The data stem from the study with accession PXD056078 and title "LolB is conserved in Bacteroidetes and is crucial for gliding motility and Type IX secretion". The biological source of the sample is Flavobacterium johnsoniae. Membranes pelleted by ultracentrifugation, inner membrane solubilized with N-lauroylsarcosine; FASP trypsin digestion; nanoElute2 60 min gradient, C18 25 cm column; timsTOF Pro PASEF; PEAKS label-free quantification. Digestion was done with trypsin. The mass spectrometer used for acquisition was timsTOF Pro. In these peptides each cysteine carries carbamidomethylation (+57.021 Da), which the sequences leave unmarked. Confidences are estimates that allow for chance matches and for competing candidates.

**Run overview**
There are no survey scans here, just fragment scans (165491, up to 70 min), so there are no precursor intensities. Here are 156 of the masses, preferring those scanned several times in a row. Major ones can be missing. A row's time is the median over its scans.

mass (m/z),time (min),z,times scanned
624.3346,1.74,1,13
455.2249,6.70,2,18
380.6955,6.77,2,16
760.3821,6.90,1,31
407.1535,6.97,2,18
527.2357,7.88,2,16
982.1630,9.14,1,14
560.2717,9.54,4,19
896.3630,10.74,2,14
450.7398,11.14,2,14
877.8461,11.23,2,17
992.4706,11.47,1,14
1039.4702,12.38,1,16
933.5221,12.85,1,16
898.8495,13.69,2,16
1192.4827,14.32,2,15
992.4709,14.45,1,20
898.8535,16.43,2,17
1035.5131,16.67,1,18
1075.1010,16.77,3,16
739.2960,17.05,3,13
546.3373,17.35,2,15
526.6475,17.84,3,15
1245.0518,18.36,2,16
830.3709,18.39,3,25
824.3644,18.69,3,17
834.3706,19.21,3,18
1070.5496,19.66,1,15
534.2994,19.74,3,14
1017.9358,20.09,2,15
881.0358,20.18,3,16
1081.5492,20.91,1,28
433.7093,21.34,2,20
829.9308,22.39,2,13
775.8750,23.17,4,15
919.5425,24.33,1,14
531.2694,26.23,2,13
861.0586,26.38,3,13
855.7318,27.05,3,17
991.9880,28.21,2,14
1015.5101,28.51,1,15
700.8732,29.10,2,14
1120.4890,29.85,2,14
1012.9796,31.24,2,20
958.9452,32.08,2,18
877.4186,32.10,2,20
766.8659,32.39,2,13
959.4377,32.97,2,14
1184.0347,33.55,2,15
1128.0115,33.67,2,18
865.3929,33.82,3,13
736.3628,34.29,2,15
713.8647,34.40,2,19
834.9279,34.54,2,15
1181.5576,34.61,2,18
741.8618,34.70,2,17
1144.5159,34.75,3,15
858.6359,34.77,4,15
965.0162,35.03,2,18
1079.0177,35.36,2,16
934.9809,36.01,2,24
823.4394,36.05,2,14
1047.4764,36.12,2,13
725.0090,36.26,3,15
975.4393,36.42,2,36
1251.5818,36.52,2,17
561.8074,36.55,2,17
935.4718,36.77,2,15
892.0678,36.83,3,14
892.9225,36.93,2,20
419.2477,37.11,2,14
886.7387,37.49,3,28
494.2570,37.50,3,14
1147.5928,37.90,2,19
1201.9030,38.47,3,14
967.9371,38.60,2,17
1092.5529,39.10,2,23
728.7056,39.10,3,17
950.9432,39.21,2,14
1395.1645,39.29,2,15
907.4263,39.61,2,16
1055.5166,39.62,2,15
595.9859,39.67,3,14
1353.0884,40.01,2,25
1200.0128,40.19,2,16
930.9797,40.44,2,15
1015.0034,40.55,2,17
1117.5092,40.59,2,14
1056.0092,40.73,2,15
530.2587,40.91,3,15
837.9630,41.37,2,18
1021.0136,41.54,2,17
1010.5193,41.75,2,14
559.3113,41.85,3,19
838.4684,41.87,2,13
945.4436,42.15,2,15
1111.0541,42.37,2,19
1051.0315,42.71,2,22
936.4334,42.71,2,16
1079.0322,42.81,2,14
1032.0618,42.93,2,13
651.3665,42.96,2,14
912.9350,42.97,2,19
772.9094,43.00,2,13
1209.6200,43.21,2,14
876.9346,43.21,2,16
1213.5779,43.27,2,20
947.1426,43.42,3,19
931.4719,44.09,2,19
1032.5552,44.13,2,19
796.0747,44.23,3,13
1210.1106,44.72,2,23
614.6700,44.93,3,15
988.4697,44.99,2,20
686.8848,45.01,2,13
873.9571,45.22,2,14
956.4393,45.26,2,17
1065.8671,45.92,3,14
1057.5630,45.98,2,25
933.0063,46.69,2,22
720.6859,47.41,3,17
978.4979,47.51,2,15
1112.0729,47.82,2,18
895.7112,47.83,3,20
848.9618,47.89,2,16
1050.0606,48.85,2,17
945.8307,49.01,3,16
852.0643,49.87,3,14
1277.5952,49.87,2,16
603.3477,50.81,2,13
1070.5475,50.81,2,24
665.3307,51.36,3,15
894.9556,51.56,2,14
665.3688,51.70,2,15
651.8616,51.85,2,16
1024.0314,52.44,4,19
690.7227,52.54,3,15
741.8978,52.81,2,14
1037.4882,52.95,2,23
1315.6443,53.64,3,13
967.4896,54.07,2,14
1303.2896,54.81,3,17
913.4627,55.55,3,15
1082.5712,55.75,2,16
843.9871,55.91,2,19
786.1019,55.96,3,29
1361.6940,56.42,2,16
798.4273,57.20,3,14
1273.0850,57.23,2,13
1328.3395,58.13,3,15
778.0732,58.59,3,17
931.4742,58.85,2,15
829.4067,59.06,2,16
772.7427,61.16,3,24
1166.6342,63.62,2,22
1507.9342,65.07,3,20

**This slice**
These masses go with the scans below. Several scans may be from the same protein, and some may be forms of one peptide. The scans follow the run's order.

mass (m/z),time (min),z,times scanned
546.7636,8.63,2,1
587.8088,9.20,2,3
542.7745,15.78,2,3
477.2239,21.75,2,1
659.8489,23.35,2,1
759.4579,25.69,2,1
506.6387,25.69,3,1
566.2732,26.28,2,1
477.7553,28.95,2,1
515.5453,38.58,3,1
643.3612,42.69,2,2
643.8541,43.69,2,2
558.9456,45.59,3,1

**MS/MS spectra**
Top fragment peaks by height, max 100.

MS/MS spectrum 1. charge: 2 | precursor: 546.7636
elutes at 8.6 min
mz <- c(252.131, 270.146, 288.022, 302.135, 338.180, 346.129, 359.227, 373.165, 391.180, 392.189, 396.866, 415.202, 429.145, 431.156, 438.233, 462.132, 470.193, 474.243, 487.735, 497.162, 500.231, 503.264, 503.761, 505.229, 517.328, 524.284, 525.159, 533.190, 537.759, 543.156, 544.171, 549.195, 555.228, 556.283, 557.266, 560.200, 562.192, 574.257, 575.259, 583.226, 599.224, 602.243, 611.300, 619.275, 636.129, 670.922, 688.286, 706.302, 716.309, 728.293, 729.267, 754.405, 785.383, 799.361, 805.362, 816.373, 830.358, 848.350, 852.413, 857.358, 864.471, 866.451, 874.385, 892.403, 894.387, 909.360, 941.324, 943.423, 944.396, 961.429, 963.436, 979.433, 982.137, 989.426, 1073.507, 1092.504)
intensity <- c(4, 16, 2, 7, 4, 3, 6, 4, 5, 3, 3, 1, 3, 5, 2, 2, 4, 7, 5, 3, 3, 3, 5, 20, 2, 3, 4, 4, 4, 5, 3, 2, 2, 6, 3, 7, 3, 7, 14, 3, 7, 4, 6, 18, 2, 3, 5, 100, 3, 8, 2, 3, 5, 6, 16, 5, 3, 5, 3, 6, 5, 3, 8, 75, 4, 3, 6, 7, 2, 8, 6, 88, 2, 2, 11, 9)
Interpreted peaks: 391.180 (y3+ +DEK), 505.229 (y4+ +N), 619.275 (y5+ +N), 706.302 (y6+ +S), 805.362 (y7+ +V), 892.403 (y8+ +S), 979.433 (y9+ +S), 373.165 (y3-H2O+), 602.243 (y5-NH3+), 688.286 (y6-H2O+), 874.385 (y8-H2O+), 961.429 (y9-H2O+), 270.146 (b3-H2O+), 799.361 (b8-H2O+), 537.759 (precursor-H2O++), 431.156 (int. SNND)
Potential peptides:
1. LSSVSNNDEK	secure

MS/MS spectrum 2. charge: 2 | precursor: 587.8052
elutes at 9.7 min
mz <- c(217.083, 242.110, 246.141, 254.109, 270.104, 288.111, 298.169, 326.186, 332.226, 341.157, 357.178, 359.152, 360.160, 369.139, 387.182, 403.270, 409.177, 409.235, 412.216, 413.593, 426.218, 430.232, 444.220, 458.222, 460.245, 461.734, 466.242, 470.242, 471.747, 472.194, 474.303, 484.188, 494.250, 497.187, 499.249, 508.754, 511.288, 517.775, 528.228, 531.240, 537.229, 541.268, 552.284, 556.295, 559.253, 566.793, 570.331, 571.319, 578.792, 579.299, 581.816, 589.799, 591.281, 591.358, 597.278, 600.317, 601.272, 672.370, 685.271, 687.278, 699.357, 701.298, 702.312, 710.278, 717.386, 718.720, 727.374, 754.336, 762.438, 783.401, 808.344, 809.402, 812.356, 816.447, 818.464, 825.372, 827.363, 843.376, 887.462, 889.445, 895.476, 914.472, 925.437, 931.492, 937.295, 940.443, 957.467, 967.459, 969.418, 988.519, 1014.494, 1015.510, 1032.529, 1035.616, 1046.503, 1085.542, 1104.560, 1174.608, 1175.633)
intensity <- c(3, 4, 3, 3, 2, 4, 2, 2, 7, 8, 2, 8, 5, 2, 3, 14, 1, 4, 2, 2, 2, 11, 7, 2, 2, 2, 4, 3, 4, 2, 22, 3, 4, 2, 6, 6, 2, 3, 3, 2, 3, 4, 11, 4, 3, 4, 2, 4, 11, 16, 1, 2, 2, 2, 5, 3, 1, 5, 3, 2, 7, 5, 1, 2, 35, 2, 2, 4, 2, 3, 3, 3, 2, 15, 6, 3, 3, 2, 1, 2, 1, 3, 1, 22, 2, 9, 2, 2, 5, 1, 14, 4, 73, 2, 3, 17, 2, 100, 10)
Interpreted peaks: no ion series assigned
Potential peptides: no confident match

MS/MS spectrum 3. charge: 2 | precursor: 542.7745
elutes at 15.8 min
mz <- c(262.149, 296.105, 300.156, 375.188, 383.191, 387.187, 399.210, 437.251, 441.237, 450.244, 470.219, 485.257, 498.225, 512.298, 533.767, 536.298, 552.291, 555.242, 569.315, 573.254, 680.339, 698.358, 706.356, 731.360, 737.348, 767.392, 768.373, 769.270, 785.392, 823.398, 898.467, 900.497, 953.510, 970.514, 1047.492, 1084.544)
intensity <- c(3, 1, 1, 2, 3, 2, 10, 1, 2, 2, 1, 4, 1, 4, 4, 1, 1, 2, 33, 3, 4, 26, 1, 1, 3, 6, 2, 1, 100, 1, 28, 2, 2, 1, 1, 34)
Interpreted peaks: 262.149 (y2+ +SR), 399.210 (y3+ +H), 512.298 (y4+ +I), 569.315 (y5+ +G), 698.358 (y6+ +E), 785.392 (y7+ +S), 898.467 (y8+ +I), 485.257 (y9++ +A), 300.156 (b3+ +DAI), 387.187 (b4+ +S), 573.254 (b6+ +EG), 823.398 (b8+ +IH), 552.291 (y5-NH3+), 680.339 (y6-H2O+), 767.392 (y7-H2O+), 768.373 (y7-NH3+), 498.225 (b5-H2O+), 555.242 (b6-H2O+), 533.767 (precursor-H2O++), 1084.544 (precursor+)
Potential peptides:
1. DAISEGIHSR	secure

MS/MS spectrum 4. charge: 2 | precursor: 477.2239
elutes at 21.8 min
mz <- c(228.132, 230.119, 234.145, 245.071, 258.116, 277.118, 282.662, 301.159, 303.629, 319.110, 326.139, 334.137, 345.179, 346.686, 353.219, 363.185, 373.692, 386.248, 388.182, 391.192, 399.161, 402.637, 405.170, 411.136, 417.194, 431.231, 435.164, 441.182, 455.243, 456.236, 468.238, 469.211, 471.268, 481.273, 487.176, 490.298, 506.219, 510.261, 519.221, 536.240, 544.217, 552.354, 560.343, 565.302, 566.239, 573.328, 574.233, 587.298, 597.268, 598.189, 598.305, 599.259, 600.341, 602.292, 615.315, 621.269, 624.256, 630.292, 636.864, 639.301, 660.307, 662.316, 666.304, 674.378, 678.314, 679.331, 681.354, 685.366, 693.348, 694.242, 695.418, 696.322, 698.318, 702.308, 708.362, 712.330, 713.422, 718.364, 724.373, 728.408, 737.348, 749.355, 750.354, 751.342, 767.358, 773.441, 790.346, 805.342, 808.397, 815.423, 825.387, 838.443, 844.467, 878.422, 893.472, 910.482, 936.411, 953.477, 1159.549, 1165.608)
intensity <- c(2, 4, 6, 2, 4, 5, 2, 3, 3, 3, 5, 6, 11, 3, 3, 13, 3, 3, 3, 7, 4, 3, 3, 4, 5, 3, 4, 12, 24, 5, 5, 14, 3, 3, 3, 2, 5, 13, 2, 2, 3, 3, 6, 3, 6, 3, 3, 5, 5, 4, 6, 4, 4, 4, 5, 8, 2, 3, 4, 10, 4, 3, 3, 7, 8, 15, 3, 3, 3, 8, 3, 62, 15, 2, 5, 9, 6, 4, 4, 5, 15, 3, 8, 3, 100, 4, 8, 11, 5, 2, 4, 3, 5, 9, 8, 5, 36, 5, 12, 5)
Interpreted peaks: 234.145 (y2+ +SK), 363.185 (y3+ +E), 510.261 (y4+ +F), 639.301 (y5+ +E), 696.322 (y6+ +G), 767.358 (y7+ +A), 345.179 (y3-H2O+), 678.314 (y6-H2O+), 749.355 (y7-H2O+)
Potential peptides:
1. WAGEFESK	secure

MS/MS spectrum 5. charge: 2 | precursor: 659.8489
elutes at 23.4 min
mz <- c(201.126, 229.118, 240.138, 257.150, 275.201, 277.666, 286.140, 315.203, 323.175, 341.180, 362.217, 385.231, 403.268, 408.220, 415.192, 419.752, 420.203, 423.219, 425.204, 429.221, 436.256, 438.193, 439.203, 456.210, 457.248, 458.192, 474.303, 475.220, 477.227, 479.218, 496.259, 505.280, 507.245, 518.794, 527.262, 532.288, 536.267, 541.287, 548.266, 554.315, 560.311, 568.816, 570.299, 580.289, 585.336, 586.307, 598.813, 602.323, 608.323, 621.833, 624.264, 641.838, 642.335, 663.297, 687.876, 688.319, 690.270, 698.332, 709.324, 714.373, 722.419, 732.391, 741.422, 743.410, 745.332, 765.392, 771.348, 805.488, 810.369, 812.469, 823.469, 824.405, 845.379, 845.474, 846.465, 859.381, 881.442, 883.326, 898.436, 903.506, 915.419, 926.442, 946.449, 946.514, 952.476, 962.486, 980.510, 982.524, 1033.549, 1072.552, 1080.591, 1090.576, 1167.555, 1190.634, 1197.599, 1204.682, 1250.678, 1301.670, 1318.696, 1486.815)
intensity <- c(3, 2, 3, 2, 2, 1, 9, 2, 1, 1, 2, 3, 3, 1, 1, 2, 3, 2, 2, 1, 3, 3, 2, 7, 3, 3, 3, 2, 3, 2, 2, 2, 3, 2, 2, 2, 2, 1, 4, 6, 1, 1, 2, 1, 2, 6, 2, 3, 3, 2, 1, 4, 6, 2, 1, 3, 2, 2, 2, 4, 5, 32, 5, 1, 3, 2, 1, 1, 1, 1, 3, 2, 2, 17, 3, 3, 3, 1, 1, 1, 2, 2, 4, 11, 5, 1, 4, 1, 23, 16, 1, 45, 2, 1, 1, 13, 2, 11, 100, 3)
Interpreted peaks: 403.268 (y3+ +QKK), 474.303 (y4+ +A), 732.391 (y6+ +EE), 845.474 (y7+ +I), 946.514 (y8+ +T), 1033.549 (y9+ +S), 1090.576 (y10+ +G), 602.323 (y11++ +L), 229.118 (b2+ +DL), 286.140 (b3+ +G), 845.379 (b8+), 585.336 (y5-H2O+), 714.373 (y6-H2O+), 1072.552 (y10-H2O+), 456.210 (b5-H2O+), 698.332 (b7-H2O+), 201.126 (a2+)
Potential peptides:
1. DLGSTIEEAQKK	secure

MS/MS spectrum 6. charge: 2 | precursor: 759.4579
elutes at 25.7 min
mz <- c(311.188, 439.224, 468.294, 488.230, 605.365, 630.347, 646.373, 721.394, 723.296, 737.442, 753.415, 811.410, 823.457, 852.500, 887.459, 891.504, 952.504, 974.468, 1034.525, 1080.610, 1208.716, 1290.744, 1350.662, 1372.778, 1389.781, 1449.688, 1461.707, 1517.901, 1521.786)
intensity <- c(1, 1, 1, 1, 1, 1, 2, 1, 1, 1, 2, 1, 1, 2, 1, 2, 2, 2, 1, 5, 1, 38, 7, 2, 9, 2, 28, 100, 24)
Interpreted peaks: 439.224 (y3+ +EYK), 823.457 (y7+), 952.504 (y8+ +E), 1080.610 (y9+ +K), 1290.744 (y11+ +PL), 1389.781 (y12+ +V), 1208.716 (b11+), 1372.778 (y12-NH3+), 1517.901 (precursor+)
Potential peptides:
1. KVPLKEIATVEYK	secure

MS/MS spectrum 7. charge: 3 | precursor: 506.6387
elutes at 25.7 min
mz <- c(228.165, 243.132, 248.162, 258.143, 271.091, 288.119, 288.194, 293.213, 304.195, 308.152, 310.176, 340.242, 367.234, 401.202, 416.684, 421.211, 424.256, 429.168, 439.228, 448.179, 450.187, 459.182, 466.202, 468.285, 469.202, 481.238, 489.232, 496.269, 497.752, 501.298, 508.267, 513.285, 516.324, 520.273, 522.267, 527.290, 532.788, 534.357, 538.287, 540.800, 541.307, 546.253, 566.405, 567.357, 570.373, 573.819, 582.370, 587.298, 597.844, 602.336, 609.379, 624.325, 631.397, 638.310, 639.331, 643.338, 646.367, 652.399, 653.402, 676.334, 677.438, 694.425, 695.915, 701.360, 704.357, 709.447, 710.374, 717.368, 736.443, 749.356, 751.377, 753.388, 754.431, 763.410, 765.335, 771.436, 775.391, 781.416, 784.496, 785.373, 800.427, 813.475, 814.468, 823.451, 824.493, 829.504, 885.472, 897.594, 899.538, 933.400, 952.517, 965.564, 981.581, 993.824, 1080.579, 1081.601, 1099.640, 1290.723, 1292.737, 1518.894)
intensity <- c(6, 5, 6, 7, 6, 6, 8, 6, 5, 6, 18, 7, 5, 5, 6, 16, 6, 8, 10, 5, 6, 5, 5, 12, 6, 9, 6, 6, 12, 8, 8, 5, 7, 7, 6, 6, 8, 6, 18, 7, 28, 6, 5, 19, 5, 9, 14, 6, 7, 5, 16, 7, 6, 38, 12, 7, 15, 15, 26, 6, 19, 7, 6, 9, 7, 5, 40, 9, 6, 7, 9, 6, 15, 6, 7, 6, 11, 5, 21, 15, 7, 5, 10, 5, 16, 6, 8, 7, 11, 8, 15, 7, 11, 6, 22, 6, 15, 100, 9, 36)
The same neutral mass as scan 6, at another charge and at about the same time. Shared peaks include that scan's y7+, y8+ and y11+.
Interpreted peaks: 310.176 (y2+ +YK), 538.287 (y4+ +VE), 639.331 (y5+ +T), 710.374 (y6+ +A), 823.451 (y7+ +I), 952.517 (y8+ +E), 1080.579 (y9+ +K), 540.800 (y9++), 1290.723 (y11+ +PL), 566.405 (b5+), 421.211 (y3-H2O+), 520.273 (y4-H2O+), 677.438 (b6-H2O+), 401.202 (int. ATVE), 468.285 (int. PLKE), 652.399 (int. PLKEIA)
Potential peptides:
1. KVPLKEIATVEYK	secure

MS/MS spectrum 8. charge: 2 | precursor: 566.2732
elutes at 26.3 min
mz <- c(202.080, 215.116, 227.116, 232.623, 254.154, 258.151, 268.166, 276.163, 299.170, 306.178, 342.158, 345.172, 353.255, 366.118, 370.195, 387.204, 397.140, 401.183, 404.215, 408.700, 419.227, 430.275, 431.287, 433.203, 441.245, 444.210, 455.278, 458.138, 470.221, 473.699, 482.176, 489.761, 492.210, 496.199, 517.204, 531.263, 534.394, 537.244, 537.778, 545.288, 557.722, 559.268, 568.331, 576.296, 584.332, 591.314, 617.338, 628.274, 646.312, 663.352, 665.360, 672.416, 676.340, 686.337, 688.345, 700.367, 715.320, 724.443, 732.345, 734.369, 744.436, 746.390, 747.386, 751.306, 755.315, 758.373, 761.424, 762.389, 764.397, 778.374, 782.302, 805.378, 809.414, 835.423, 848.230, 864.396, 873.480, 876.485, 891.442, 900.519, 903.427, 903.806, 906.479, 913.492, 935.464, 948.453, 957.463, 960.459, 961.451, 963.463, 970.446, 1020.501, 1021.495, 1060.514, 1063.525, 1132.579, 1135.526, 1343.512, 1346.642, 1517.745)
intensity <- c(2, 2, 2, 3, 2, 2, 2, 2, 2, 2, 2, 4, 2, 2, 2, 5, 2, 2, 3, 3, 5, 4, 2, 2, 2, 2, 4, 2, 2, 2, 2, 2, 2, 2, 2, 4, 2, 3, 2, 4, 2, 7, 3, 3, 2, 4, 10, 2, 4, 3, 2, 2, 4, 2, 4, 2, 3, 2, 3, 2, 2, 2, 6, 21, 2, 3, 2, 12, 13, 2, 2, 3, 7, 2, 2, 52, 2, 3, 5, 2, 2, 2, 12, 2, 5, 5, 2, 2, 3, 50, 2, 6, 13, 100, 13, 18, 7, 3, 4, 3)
Interpreted peaks: no ion series assigned
Potential peptides: no confident match

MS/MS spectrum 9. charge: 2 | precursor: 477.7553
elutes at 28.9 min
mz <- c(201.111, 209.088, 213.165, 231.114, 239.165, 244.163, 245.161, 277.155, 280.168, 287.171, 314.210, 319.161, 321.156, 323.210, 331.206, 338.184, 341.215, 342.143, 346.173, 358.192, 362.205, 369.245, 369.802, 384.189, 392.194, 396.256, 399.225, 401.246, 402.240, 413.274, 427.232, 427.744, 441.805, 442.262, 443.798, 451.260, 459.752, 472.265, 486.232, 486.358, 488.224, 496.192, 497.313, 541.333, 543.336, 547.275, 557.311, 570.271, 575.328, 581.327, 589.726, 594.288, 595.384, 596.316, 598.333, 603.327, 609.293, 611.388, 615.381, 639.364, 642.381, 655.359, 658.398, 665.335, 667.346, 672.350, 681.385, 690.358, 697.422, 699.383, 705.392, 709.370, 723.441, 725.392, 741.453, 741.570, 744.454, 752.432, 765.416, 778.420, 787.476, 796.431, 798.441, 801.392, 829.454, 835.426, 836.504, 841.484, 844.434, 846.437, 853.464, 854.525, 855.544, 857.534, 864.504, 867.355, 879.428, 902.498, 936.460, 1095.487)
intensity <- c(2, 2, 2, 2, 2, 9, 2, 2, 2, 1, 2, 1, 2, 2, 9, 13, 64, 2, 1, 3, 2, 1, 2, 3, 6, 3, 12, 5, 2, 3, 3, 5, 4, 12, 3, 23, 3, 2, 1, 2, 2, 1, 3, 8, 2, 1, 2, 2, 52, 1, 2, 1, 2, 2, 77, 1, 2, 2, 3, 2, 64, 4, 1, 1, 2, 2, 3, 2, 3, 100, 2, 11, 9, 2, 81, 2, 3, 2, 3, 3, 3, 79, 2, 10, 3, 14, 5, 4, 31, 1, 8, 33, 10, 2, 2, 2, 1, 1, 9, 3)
Interpreted peaks: 338.184 (y2+ +YR), 451.260 (y3+ +I), 598.333 (y4+ +F), 699.383 (y5+ +T), 796.431 (y6+ +P), 853.464 (y7+ +G), 427.232 (y7++), 321.156 (y2-NH3+), 681.385 (y5-H2O+), 778.420 (y6-H2O+), 486.232 (b5-H2O+), 362.205 (int. TFI)
Potential peptides:
1. TGPTFIYR	secure
Likely interfering peptide: VLVTVTPPK (2+), giving 413.274 (b4+), 541.333 (y5+), 642.381 (y6+), 741.453 (y7+)

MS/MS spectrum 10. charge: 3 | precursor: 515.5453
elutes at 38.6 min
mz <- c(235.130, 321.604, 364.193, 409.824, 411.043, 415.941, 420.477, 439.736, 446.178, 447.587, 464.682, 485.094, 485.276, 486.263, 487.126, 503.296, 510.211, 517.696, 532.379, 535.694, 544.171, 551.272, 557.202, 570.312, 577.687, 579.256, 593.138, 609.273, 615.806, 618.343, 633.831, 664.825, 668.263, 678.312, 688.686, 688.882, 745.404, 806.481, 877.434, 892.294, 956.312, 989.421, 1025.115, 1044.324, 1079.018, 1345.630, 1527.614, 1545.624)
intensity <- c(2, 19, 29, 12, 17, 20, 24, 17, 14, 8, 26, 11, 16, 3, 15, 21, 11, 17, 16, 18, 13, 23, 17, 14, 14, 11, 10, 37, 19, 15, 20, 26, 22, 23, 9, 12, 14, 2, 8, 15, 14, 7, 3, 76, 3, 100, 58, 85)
Interpreted peaks: no ion series assigned
Potential peptides: no confident match

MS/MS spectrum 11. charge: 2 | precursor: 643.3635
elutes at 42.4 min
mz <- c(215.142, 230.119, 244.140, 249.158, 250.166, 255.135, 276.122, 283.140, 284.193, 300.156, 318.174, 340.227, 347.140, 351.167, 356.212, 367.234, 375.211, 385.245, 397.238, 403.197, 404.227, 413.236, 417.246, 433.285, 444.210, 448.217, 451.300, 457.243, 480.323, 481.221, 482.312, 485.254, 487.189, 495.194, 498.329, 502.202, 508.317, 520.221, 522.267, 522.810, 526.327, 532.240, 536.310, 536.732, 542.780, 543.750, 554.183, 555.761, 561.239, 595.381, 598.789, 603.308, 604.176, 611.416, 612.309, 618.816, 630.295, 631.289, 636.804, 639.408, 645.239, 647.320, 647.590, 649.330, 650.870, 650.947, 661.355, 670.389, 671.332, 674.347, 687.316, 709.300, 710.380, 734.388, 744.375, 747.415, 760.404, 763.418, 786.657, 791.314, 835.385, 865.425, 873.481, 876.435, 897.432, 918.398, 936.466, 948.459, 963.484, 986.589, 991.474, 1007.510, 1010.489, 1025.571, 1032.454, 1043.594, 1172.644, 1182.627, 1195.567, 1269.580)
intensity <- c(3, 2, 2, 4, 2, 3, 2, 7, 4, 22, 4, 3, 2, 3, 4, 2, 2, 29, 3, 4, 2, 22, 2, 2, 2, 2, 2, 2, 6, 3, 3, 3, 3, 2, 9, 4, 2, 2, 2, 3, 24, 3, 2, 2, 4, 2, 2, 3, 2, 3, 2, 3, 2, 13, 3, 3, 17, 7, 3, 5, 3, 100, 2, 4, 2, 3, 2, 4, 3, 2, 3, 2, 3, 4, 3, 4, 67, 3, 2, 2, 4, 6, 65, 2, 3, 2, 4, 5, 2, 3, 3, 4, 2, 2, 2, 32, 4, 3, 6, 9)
Interpreted peaks: 318.174 (y3+ +NGK), 647.320 (y6+ +PTM), 760.404 (y7+ +I), 873.481 (y8+ +L), 986.589 (y9+ +I), 1043.594 (y10+ +G), 1172.644 (y11+ +E), 300.156 (b3+ +IEG), 413.236 (b4+ +I), 526.327 (b5+ +L), 639.408 (b6+ +I), 630.295 (y6-NH3+), 1025.571 (y10-H2O+), 508.317 (b5-H2O+), 215.142 (a2+), 385.245 (a4+), 498.329 (a5+), 611.416 (a6+), 347.140 (int. TMN)
Potential peptides:
1. IEGILIPTMNGK	secure

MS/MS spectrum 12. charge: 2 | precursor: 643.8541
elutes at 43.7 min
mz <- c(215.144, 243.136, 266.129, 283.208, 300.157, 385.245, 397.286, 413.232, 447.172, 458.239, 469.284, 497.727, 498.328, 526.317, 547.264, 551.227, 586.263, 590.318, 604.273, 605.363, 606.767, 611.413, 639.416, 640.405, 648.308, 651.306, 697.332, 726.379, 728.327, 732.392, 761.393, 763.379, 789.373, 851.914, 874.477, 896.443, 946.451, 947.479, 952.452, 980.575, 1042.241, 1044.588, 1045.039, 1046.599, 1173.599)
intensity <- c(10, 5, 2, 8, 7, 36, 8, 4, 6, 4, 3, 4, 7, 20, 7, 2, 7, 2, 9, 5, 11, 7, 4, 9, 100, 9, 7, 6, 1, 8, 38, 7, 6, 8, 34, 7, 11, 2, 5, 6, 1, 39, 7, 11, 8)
Compared with scan 11, the neutral mass is about 0.98 Da heavier. The peaks in common include scan 11's b3+, b5+ and b6+. Shifted by that mass: scan 11's y6+ to 648.308, y7+ to 761.393, y8+ to 874.477, y10+ to 1044.588.
Interpreted peaks: 648.308 (y6+), 761.393 (y7+ +I), 874.477 (y8+ +L), 1044.588 (y10+ +GI), 243.136 (b2+ +IE), 300.157 (b3+ +G), 526.317 (b5+ +IL), 639.416 (b6+ +I), 215.144 (a2+), 611.413 (a6+), 397.286 (int. GILI)
Potential peptides:
1. IEGILIPTMN[Deamidated]GK	probable

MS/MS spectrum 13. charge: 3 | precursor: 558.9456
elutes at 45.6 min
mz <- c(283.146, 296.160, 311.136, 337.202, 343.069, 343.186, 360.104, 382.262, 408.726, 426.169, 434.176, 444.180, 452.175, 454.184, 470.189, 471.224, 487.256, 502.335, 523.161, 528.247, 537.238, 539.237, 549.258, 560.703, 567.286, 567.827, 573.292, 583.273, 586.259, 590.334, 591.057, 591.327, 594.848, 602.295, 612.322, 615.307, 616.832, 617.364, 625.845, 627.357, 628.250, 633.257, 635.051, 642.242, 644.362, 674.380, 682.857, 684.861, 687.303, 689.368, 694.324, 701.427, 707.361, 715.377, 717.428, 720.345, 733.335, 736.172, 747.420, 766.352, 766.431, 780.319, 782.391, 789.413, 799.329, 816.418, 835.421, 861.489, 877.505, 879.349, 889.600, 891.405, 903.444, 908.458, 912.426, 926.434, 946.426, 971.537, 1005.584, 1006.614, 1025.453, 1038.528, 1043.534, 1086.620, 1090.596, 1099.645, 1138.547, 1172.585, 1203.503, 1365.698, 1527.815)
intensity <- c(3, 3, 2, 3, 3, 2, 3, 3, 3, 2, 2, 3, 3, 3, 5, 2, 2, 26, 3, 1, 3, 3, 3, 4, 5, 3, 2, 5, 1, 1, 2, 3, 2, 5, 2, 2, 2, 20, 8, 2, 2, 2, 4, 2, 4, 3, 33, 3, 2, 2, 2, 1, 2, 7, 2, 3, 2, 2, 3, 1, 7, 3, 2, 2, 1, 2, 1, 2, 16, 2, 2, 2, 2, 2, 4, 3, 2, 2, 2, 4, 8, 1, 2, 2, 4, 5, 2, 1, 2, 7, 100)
Interpreted peaks: 502.335 (y4+), 617.364 (y5+ +D), 877.505 (y7+ +IF), 567.827 (y9++ +EK), 682.857 (y11++ +DD), 311.136 (b2+ +FY), 426.169 (b3+ +D), 694.324 (b11++), 616.832 (y10-NH3++), 780.319 (b6-H2O+), 283.146 (a2+), 360.104 (int. DDE)
Potential peptides:
1. FYDDEKIFDITLR	probable

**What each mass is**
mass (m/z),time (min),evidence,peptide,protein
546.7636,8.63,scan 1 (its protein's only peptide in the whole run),LSSVSNNDEK,Uncharacterized protein (A0A1M5HHU3) (rests on one peptide)
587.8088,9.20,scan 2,unassigned,-
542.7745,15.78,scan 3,DAISEGIHSR,Cobalt-zinc-cadmium resistance protein CzcA (A0A1M5QJB6)
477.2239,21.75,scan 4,WAGEFESK,Cobalt-zinc-cadmium resistance protein CzcA (A0A1M5QJB6)
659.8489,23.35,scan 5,DLGSTIEEAQKK,Cobalt-zinc-cadmium resistance protein CzcA (A0A1M5QJB6)
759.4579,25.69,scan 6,KVPLKEIATVEYK,Cobalt-zinc-cadmium resistance protein CzcA (A0A1M5QJB6)
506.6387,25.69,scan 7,KVPLKEIATVEYK,Cobalt-zinc-cadmium resistance protein CzcA (A0A1M5QJB6)
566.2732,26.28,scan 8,unassigned,-
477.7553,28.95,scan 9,TGPTFIYR,Cobalt-zinc-cadmium resistance protein CzcA (A0A1M5QJB6)
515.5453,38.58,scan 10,unassigned,-
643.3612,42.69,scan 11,IEGILIPTMNGK,Cobalt-zinc-cadmium resistance protein CzcA (A0A1M5QJB6)
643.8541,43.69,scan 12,IEGILIPTMN[Deamidated]GK,Cobalt-zinc-cadmium resistance protein CzcA (A0A1M5QJB6)
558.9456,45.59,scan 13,FYDDEKIFDITLR,Cobalt-zinc-cadmium resistance protein CzcA (A0A1M5QJB6)

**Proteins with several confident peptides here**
- Scans 3, 4, 5, 6, 7, 9, 11, 12 and 13: 7 peptides of Cobalt-zinc-cadmium resistance protein CzcA (SAMN05444388_10749, A0A1M5QJB6). These scans cover residues 755-767, 779-811, 828-839, 854-861 and 956-965 of its 1034 residues.